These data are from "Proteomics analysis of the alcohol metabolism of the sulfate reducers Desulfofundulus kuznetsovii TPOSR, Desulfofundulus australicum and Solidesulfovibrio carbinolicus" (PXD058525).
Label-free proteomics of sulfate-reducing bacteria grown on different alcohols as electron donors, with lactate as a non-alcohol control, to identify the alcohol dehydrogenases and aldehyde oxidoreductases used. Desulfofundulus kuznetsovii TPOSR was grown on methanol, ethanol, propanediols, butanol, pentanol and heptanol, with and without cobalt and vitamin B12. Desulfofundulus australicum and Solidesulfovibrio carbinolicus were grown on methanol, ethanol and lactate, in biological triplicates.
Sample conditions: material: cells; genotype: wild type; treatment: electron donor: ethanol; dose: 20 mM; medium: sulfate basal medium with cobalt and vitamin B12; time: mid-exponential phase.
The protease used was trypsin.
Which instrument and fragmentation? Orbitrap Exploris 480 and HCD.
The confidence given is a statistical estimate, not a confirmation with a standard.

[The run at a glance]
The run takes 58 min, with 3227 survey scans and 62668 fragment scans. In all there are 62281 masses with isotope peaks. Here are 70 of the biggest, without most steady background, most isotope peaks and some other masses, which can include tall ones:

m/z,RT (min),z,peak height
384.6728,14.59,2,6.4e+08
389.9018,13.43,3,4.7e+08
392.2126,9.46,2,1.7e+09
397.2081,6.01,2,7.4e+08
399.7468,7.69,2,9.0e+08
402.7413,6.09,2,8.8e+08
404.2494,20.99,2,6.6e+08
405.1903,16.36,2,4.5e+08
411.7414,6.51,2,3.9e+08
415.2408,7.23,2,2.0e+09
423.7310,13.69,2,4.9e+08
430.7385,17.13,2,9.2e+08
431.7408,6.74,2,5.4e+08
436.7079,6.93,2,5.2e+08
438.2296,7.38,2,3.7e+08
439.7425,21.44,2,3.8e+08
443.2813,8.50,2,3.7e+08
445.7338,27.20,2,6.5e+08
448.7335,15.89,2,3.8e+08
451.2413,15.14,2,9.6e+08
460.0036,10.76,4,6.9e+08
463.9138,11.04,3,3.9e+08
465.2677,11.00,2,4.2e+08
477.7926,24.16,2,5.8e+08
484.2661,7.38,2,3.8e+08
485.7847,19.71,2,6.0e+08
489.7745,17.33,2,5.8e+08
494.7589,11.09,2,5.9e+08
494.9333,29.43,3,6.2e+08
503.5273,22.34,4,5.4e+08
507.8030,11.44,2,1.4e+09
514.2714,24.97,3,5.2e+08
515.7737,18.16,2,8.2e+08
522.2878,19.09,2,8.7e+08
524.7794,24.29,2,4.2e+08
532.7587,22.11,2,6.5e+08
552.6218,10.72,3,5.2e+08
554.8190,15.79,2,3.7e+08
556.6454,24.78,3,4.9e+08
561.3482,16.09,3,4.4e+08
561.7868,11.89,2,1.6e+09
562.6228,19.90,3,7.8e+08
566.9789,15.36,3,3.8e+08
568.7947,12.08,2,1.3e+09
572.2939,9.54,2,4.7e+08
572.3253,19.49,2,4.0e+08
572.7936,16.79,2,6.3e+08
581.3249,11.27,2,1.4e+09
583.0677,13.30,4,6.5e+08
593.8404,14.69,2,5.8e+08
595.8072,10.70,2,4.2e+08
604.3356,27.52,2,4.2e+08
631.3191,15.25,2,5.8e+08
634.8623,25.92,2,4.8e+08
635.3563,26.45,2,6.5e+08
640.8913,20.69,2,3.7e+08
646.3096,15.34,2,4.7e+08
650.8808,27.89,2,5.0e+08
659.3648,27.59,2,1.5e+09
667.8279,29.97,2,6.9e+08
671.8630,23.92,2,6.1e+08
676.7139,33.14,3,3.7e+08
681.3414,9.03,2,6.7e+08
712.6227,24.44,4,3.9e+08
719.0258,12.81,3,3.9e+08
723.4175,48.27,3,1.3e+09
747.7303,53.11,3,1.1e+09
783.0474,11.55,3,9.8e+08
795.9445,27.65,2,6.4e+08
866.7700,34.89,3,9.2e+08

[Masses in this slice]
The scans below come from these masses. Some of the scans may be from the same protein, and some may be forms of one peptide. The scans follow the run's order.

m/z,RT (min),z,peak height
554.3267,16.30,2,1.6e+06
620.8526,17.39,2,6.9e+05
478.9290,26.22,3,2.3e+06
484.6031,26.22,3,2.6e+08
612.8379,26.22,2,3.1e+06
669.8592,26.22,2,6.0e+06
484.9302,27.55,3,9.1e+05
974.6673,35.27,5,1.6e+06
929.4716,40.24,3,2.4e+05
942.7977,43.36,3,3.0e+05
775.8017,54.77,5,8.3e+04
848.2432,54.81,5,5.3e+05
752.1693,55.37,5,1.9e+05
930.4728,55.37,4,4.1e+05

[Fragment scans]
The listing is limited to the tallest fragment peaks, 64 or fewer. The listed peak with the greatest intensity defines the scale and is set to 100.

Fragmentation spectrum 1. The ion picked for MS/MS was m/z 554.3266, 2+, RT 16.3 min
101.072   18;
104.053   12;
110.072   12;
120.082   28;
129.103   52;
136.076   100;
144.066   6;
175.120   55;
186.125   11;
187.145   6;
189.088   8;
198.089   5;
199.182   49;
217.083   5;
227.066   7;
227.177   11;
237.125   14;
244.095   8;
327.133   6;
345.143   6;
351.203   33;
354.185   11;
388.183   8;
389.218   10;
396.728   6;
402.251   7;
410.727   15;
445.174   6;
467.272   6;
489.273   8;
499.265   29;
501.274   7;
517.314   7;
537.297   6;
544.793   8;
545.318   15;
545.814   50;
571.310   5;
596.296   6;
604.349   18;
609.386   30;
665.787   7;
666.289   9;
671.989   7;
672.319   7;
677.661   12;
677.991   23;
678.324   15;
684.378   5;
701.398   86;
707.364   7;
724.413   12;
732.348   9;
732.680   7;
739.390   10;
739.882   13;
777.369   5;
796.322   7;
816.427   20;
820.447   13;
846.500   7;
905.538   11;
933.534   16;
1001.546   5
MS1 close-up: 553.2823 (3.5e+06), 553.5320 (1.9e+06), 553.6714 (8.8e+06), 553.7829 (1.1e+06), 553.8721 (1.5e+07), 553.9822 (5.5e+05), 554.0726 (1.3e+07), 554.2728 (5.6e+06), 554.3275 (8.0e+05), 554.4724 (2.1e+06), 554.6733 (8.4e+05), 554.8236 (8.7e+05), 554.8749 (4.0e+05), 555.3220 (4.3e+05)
Annotation:
175.120: y1
545.814: precursor-NH3++
609.386: y5
499.265: b4
933.534: b8
545.318: precursor-H2O++
410.727: b7++
820.447: b7
724.413: y6
110.072: imm H
354.185: b6++
905.538: a8
489.273: y8-NH3++
707.364: b6
467.272: b8++
Rank 1: LNRDHALIR, 95%
Source protein: Chaperone protein HtpG (htpG, A0A4P6HHB8, Solidesulfovibrio carbinolicus)

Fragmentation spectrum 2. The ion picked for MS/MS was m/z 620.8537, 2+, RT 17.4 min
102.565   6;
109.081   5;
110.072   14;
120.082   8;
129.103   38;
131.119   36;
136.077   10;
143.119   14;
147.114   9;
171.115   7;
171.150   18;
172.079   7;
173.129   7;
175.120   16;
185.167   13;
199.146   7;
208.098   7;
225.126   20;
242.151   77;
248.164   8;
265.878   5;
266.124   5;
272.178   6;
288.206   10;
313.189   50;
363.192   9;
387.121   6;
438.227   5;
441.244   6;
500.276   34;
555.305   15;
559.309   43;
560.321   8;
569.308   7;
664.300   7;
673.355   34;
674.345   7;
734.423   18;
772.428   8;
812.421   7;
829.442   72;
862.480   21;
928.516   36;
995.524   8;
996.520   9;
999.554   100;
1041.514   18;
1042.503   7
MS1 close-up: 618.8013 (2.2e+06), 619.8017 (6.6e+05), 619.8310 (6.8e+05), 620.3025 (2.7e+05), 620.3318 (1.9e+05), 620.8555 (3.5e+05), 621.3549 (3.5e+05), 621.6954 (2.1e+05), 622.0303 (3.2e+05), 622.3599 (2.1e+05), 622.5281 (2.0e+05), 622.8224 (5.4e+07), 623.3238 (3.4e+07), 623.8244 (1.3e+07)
Annotation:
999.554: y10
242.151: b2
829.442: y8
313.189: b3
559.309: y5
129.103: y1-H2O
928.516: y9
500.276: y10++
673.355: y6
225.126: b2-NH3
555.305: y11-H2O++
143.119: int. AV-CO
147.114: y1
363.192: y3
248.164: y2
772.428: y7
171.115: int. AV
812.421: y8-NH3
Rank 1: LQAVGVNPVDTK, 99%
Source protein: Zinc-type alcohol dehydrogenase-like protein (C3Y92_06170, A0A4P6HJS0, Solidesulfovibrio carbinolicus)

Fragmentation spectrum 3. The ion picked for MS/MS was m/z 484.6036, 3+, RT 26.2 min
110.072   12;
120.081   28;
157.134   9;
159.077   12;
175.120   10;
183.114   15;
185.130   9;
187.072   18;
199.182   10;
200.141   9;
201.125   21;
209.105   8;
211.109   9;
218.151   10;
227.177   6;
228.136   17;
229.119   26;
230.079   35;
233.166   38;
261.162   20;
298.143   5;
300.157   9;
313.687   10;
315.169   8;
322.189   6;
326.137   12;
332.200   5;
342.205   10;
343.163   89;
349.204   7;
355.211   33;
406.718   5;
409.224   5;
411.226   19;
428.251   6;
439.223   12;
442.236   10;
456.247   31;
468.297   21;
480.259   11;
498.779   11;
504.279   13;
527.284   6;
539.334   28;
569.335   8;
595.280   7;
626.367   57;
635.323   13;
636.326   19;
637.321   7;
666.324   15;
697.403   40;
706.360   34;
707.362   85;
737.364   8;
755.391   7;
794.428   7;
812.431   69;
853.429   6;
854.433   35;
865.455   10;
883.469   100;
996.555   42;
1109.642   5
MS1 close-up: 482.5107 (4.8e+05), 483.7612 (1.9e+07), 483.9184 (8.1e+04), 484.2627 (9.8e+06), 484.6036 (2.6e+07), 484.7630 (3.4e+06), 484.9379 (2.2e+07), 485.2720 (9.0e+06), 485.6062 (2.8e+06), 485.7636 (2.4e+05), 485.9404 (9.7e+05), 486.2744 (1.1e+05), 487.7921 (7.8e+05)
Annotation:
883.469: y9
343.163: b3
812.431: y8
626.367: y6
996.555: y10
697.403: y7
230.079: int. ND
355.211: y3
456.247: b4
539.334: y5
229.119: int. DL
201.125: y2-NH3
468.297: y4
187.072: int. AD
228.136: b2
110.072: imm H
159.077: int. AS
326.137: b3-NH3
439.223: b4-NH3
498.779: y10++
865.455: y9-H2O
199.182: int. LL-CO
442.236: y9++
218.151: y2
342.205: int. DLL
313.687: y6++
157.134: int. LA-CO
211.109: b2-NH3
200.141: a2
300.157: int. LAD
185.130: int. LA
315.169: a3
569.335: b5
209.105: int. HA
349.204: y7++
755.391: b7
794.428: y8-H2O
428.251: a4
322.189: int. ALH
227.177: int. LL
1109.642: y11
409.224: int. SALH
406.718: y8++
Rank 1: INDLLADASALHAK, 99%
Source protein: Chaperone protein HtpG (htpG, A0A4P6HHB8, Solidesulfovibrio carbinolicus)
Apparently also in the isolation window: IFAMTIDR (2+), giving y1 175.120, b2 261.162, b3 332.200, y4 504.279, y5 635.323, y6 706.360, y7 853.429

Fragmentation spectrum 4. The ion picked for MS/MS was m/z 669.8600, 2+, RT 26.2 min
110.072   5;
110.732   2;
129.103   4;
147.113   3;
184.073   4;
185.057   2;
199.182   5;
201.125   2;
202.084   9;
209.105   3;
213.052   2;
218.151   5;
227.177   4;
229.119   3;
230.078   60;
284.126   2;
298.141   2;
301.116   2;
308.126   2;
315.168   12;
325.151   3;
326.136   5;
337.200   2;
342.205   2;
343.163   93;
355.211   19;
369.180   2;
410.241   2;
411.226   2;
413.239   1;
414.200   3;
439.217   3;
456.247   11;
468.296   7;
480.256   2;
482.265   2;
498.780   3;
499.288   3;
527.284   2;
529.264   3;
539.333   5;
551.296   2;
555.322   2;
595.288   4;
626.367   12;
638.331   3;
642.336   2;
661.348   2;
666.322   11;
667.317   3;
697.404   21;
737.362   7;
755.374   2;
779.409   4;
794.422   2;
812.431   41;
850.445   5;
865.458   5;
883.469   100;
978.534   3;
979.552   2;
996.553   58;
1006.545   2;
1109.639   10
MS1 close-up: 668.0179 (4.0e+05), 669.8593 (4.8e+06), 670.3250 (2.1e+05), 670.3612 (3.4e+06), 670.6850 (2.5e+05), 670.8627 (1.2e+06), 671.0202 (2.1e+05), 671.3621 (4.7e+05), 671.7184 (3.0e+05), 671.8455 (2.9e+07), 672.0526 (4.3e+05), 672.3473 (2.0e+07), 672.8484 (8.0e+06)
Against scan 3, the neutral mass is about 113.08 Da lighter. The two peak together, so the shorter may have broken off the longer in the ion source. Shared peaks include that scan's y5, y6, y7, y8, y9, y10, y10++ and y11. Moved by the same mass: that scan's b3 to 230.078 (b2 here), b4 to 343.163 (b3 here), b5 to 456.247 (b4 here).
Annotation:
883.469: y9
343.163: b3
230.078: b2
996.553: y10
812.431: y8
697.404: y7
355.211: y3
626.367: y6
315.168: a3
456.247: b4
1109.639: y11
202.084: a2
468.296: y4
539.333: y5
326.136: b3-NH3
218.151: y2
199.182: int. LL-CO
865.458: y9-H2O
110.072: imm H
227.177: int. LL
129.103: y1-H2O
325.151: b3-H2O
209.105: int. HA
147.113: y1
978.534: y10-H2O
229.119: int. DL
439.217: b4-NH3
498.780: y10++
499.288: a5
527.284: b5
555.322: y11++
342.205: int. DLL
201.125: y2-NH3
213.052: b2-NH3
794.422: y8-H2O
337.200: y3-H2O
661.348: precursor-NH3++
413.239: int. DLLA
Rank 1: NDLLADASALHAK, 99%
Source protein: Chaperone protein HtpG (htpG, A0A4P6HHB8, Solidesulfovibrio carbinolicus)

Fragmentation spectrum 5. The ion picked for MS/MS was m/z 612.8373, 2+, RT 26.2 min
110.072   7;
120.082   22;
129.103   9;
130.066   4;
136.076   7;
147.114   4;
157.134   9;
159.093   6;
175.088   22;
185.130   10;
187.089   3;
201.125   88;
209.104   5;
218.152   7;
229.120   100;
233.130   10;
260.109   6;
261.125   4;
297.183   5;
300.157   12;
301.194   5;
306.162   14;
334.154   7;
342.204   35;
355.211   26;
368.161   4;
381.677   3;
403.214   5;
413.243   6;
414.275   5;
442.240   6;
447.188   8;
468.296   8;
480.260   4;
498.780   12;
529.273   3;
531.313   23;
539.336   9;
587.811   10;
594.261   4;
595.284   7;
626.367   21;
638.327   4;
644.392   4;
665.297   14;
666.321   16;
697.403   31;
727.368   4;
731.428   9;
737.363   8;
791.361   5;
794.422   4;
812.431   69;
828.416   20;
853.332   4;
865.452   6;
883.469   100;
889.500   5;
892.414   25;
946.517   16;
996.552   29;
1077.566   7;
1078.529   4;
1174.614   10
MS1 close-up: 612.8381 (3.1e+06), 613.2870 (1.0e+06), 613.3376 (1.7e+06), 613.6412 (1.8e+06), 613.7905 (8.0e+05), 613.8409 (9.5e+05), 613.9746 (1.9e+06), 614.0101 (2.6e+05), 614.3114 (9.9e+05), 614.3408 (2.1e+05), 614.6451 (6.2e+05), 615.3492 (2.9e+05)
Relative to scan 4, the neutral mass is about 114.05 Da lighter. The two peak together, so the shorter may have broken off the longer in the ion source. Recurring here: that scan's y4, y5, y6, y7, y8, y9, y10 and y10++. Shifted by that mass: scan 4's b3 to 229.120 (b2 here), b4 to 342.204 (b3 here), b5 to 413.243 (b4 here).
Annotation:
229.120: b2
883.469: y9
201.125: a2
812.431: y8
342.204: b3
697.403: y7
996.552: y10
355.211: y3
626.367: y6
300.157: int. LAD
498.780: y10++
185.130: int. LA
129.103: y1-H2O
539.336: y5
157.134: int. LA-CO
468.296: y4
110.072: imm H
218.152: y2
413.243: b4
442.240: y9++
865.452: y9-H2O
209.104: int. HA
147.114: y1
794.422: y8-H2O
Rank 1: DLLADASALHAK, 99%
Source protein: Chaperone protein HtpG (htpG, A0A4P6HHB8, Solidesulfovibrio carbinolicus)

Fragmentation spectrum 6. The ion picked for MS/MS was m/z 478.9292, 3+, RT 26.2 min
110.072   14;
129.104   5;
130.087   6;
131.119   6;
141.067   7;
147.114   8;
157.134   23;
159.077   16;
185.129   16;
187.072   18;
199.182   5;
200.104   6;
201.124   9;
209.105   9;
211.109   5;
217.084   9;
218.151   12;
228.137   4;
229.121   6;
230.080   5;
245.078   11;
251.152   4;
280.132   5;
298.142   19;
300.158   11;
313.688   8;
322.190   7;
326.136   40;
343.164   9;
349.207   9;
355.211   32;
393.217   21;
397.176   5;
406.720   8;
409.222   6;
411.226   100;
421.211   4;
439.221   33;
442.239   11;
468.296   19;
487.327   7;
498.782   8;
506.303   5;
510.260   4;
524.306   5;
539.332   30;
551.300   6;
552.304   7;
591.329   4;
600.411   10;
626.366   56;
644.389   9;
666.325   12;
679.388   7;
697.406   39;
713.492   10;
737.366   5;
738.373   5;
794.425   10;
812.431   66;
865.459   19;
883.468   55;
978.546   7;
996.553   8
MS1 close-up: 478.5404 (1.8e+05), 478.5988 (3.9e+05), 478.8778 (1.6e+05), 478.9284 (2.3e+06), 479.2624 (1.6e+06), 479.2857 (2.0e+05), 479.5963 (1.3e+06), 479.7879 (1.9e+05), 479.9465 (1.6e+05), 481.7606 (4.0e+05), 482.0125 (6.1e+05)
Annotation: -
Rank 1: no confident match

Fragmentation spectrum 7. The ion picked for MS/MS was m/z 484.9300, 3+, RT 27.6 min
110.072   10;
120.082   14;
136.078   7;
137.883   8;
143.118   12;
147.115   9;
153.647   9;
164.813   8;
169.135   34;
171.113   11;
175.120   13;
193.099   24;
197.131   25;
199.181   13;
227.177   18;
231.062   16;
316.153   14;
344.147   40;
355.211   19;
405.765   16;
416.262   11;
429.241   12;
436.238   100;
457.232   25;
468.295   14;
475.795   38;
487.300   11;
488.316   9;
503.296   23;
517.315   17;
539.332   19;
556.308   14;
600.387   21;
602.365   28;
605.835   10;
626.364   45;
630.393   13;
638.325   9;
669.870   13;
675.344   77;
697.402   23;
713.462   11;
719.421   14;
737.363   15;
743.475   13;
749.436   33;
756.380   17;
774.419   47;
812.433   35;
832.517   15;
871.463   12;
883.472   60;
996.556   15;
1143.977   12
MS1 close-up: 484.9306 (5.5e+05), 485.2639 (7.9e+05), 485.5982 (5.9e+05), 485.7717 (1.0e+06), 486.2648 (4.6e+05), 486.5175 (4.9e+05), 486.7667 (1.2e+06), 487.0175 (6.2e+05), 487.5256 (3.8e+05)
Relative to scan 3, the neutral mass is about 0.98 Da heavier. Shared peaks include scan 3's y3, y4, y5, y6, y7, y8, y9 and y10. Shifted by that mass: that scan's b3 to 344.147, b4 to 457.232, b7 to 756.380.
Annotation:
883.472: y9
626.364: y6
344.147: b3
812.433: y8
457.232: b4
697.402: y7
355.211: y3
539.332: y5
756.380: b7
996.556: y10
316.153: a3
468.295: y4
110.072: imm H
147.115: y1
Rank 1: IN(deam)DLLADASALHAK, 95%
Source protein: Chaperone protein HtpG (htpG, A0A4P6HHB8, Solidesulfovibrio carbinolicus)

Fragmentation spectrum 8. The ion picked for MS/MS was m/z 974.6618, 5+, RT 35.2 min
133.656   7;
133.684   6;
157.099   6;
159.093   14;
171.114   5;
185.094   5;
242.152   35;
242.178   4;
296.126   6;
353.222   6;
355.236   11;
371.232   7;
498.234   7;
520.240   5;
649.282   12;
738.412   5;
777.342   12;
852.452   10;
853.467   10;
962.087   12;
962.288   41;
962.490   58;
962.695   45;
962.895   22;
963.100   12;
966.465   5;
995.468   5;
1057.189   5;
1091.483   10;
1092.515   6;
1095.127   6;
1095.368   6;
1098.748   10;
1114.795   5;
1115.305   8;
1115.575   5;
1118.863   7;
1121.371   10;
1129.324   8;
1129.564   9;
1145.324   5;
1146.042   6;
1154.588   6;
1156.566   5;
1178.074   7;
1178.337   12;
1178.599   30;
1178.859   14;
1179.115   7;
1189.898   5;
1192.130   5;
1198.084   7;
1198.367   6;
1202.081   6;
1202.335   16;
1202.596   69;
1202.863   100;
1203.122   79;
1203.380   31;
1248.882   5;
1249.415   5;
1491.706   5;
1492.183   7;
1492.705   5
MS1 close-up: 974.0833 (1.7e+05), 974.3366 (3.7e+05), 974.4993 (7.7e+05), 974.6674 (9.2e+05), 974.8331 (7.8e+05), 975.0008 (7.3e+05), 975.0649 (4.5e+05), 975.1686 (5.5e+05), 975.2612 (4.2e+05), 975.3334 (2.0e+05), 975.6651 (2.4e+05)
Annotation: -
Rank 1: no confident match

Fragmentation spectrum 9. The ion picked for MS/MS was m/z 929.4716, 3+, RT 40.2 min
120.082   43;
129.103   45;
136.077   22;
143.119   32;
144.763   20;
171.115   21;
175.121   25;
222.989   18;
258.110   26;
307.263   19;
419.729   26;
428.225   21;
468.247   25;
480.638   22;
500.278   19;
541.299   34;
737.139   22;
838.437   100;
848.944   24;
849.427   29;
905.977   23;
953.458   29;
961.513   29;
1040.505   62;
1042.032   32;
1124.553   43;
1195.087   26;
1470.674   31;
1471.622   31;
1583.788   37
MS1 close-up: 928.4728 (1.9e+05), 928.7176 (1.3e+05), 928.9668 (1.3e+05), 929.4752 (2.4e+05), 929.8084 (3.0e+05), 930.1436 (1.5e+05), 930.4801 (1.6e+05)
Annotation:
838.437: y7
1040.505: y9
1583.788: y14
541.299: b5
1042.032: y19++
143.119: a2
1470.674: y13
953.458: y8
258.110: int. EQ
419.729: y7++
175.121: y1
848.944: y15++
136.077: imm Y
171.115: b2
428.225: b4
Rank 1: AVEQLYDSALLLD(-h2o)GYLSDPHQMVAR, 35%; else anything else, 65%
Source protein: Chaperone protein HtpG (htpG, A0A4P6HHB8, Solidesulfovibrio carbinolicus), if the peptide is right

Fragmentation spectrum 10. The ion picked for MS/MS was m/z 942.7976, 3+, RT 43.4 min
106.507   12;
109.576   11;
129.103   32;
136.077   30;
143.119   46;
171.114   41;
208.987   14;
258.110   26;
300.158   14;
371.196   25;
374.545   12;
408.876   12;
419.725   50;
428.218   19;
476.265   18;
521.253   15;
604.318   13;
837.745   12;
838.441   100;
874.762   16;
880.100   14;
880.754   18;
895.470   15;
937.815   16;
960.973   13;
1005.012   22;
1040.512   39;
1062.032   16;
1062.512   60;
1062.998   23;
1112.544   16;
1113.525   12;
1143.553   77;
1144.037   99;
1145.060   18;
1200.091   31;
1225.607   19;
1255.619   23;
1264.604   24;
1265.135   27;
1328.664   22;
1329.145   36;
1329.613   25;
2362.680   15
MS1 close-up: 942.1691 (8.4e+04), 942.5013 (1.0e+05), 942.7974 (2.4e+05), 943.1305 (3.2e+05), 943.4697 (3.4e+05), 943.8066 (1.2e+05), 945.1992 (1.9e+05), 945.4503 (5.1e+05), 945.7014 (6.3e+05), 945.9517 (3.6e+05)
Annotation:
838.441: y7
1143.553: y20++
419.725: y7++
143.119: a2
171.114: b2
1040.512: y9
1200.091: y21++
136.077: imm Y
258.110: int. EQ
371.196: y6++
1255.619: y22-NH3++
1328.664: y23++
428.218: b4
1225.607: b11
476.265: y4
1112.544: b10
1062.032: y19++
300.158: b3
604.318: y5
Rank 1: AVEQLYDSALLLDGYLSDPHQMVAR with a sodium ion in place of a proton (+21.982 Da); the site is not settled, 90%
Source protein: Chaperone protein HtpG (htpG, A0A4P6HHB8, Solidesulfovibrio carbinolicus)

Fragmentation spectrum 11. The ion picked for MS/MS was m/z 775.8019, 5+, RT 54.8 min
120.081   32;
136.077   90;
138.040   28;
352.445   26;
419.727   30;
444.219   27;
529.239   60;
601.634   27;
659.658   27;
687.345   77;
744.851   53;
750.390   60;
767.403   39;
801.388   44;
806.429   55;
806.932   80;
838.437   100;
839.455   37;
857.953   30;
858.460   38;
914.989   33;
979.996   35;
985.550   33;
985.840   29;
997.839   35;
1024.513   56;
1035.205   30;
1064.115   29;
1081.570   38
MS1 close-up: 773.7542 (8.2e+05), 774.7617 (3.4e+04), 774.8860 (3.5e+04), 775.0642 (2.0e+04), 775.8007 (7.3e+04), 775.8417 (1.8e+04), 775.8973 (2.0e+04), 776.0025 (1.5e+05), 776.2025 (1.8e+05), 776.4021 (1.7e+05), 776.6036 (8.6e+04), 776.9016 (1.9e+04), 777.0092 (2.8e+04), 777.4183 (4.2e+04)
Annotation:
838.437: y7
136.077: imm Y
806.932: b15++ M+1
687.345: y12++
529.239: b5
1024.513: b19++
806.429: b15++
744.851: y13++
801.388: y14++
979.996: b18-H2O++
120.081: imm F
419.727: y7++
659.658: b18+++
Rank 1: RDAADPFIGKAVEQLYDSALLLDGYLSDPHQMVAR, 60%; else anything else, 40%
Source protein: Chaperone protein HtpG (htpG, A0A4P6HHB8, Solidesulfovibrio carbinolicus), if the peptide is right

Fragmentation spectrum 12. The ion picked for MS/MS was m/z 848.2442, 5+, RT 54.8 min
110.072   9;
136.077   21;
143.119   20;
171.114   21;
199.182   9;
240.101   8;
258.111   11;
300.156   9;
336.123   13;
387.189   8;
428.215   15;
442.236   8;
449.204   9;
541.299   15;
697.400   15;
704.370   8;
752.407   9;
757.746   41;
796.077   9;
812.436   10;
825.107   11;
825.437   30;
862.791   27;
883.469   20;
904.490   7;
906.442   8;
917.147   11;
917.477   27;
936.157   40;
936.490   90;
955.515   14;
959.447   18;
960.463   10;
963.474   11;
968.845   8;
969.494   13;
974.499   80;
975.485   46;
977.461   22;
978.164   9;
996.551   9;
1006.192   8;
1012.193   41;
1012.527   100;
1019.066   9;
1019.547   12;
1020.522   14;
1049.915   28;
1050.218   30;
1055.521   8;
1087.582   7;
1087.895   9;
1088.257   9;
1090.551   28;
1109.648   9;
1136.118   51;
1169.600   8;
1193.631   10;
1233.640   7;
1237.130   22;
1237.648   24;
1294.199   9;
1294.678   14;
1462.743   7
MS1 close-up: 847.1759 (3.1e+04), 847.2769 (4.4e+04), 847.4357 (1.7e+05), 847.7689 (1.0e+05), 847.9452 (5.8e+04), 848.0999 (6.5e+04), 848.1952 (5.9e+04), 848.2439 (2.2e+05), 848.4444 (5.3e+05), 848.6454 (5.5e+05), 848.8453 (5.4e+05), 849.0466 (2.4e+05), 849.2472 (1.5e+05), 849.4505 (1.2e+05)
Relative to scan 3, this peptide measures about 2785.40 Da heavier. Recurring here: that scan's y7, y8, y9, y9++, y10 and y11.
Annotation:
1012.527: y28+++ M+1
936.490: y26+++ M+1
974.499: y27+++
1136.118: y21++
1012.193: y28+++
757.746: y21+++
936.157: y26+++
825.437: y23+++ M+1
1090.551: b10
862.791: y24+++
917.477: y25+++ M+1
1237.130: y23++
977.461: b9
136.077: imm Y
171.114: b2
143.119: a2
883.469: y9
959.447: b9-H2O
541.299: b5
428.215: b4
697.400: y7
336.123: int. DGY
258.111: int. EQ
917.147: y25+++
825.107: y23+++
1193.631: y22++
812.436: y8
110.072: imm H
300.156: b3
1109.648: y11
449.204: int. LDGY
996.551: y10
1019.066: y19++
796.077: y22+++
240.101: int. EQ-H2O
906.442: b8
387.189: int. DSAL
442.236: y9++
704.370: b6
1087.582: y20++
1233.640: b34+++
Rank 1: AVEQLYDSALLLDGYLSDPHQMVARINDLLADASALHAK, 99%
Source protein: Chaperone protein HtpG (htpG, A0A4P6HHB8, Solidesulfovibrio carbinolicus)

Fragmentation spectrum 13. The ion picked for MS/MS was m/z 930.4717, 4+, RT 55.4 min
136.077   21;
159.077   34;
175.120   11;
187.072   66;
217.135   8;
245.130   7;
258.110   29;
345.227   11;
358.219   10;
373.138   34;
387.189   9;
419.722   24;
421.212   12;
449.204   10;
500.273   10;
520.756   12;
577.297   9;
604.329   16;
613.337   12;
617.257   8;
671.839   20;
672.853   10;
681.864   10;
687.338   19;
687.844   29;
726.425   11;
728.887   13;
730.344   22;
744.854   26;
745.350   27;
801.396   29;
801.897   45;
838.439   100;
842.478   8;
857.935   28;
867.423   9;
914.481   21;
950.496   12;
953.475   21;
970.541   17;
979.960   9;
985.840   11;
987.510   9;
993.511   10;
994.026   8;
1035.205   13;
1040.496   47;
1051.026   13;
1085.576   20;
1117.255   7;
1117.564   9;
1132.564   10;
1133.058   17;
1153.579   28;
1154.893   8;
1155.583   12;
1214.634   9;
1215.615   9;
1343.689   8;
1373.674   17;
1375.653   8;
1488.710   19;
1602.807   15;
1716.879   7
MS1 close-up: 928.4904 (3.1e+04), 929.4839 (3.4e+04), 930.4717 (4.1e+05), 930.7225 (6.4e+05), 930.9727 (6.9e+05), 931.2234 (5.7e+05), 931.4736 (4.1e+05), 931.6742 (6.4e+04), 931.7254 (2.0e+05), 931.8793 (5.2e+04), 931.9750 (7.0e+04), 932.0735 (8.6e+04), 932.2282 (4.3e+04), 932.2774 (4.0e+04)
Compared with scan 10, the neutral mass is about 892.49 Da heavier. Shared peaks include that scan's y5, y7, y7++ and y9.
Annotation:
838.439: y7
187.072: b2
1040.496: y9
801.897: y14++ M+1
159.077: a2
373.138: b4
801.396: y14++
258.110: b3
687.844: y12++ M+1
857.935: y15++
1153.579: y10
745.350: y13++ M+1
744.854: y13++
419.722: y7++
730.344: b7
136.077: imm Y
914.481: y16++
953.475: y8
671.839: b13++
1085.576: b11
687.338: y12++
1488.710: y13
1373.674: y12
1133.058: y20++ M+1
604.329: y5
1051.026: y19++
520.756: y9++
421.212: int. GYLS
345.227: y3
175.120: y1
993.511: y18++
449.204: int. LDGY
1132.564: y20++
577.297: y10++
867.423: b16++
387.189: int. DSAL
617.257: b6
217.135: int. PF-CO
245.130: int. PF
Rank 1: DAADPFIGKAVEQLYDSALLLDGYLSDPHQMVAR, 99%
Source protein: Chaperone protein HtpG (htpG, A0A4P6HHB8, Solidesulfovibrio carbinolicus)

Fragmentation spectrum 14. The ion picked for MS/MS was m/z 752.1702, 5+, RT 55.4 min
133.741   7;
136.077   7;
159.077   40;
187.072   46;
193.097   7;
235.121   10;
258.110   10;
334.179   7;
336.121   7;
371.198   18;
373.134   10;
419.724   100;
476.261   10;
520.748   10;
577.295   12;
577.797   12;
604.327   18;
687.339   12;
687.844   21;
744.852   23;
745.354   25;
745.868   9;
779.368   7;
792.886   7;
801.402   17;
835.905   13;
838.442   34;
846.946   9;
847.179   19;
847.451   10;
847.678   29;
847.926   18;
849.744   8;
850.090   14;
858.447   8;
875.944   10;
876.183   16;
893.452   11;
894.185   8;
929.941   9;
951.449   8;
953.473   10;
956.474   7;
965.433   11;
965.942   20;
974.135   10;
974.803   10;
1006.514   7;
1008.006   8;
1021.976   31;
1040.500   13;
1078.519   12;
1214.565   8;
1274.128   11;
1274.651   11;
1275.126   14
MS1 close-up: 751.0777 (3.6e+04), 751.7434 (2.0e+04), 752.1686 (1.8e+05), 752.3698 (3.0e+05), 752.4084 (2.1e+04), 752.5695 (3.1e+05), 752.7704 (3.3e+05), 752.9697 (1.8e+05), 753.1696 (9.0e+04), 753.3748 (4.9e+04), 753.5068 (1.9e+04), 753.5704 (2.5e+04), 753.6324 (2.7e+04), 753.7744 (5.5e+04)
Annotation:
419.724: y7++
187.072: b2
159.077: a2
838.442: y7
1021.976: b19++
745.354: y13++ M+1
744.852: y13++
965.942: b18++ M+1
371.198: y6++
604.327: y5
801.402: y14++
1040.500: y9
577.797: y10++ M+1
577.295: y10++
1078.519: b20++
687.339: y12++
965.433: b18++
373.134: b4
476.261: y4
520.748: y9++
258.110: b3
953.473: y8
235.121: int. PH
792.886: y14-NH3++
334.179: int. GYL
136.077: imm Y
336.121: int. DGY
Rank 1: DAADPFIGKAVEQLYDSALLLDGYLSDPHQMVAR with a potassium ion in place of a proton (+37.956 Da); the site is not settled, 40%; else anything else, 60%
Source protein: Chaperone protein HtpG (htpG, A0A4P6HHB8, Solidesulfovibrio carbinolicus), if the peptide is right

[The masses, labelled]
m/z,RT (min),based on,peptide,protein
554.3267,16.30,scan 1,LNRDHALIR,htpG
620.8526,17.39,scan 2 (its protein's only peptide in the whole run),LQAVGVNPVDTK,Zinc-type alcohol dehydrogenase-like protein (A0A4P6HJS0) (rests on one peptide)
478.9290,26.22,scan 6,unassigned,-
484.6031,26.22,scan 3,INDLLADASALHAK,htpG
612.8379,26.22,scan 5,DLLADASALHAK,htpG
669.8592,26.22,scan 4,NDLLADASALHAK,htpG
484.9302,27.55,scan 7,IN(deam)DLLADASALHAK,htpG
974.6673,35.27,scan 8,unassigned,-
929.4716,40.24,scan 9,AVEQLYDSALLLD(-h2o)GYLSDPHQMVAR (only a guess),"htpG, if the peptide is right"
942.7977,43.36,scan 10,"AVEQLYDSALLLDGYLSDPHQMVAR and a sodium ion in place of a proton (+21.982 Da), position not fixed by the fragments",htpG
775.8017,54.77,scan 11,RDAADPFIGKAVEQLYDSALLLDGYLSDPHQMVAR (uncertain),"htpG, if the peptide is right"
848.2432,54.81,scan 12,AVEQLYDSALLLDGYLSDPHQMVARINDLLADASALHAK,htpG
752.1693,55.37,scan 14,DAADPFIGKAVEQLYDSALLLDGYLSDPHQMVAR with a potassium ion in place of a proton (+37.956 Da) (unlocalised) (only a guess),"htpG, if the peptide is right"
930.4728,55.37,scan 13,DAADPFIGKAVEQLYDSALLLDGYLSDPHQMVAR,htpG

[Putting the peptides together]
- Scans 1, 3, 4, 5, 7, 10, 12 and 13: 7 peptides of Chaperone protein HtpG (htpG, A0A4P6HHB8, Solidesulfovibrio carbinolicus). These scans cover residues 575-583 and 592-639 of its 639 residues. Scans 9, 11 and 14 may belong here too.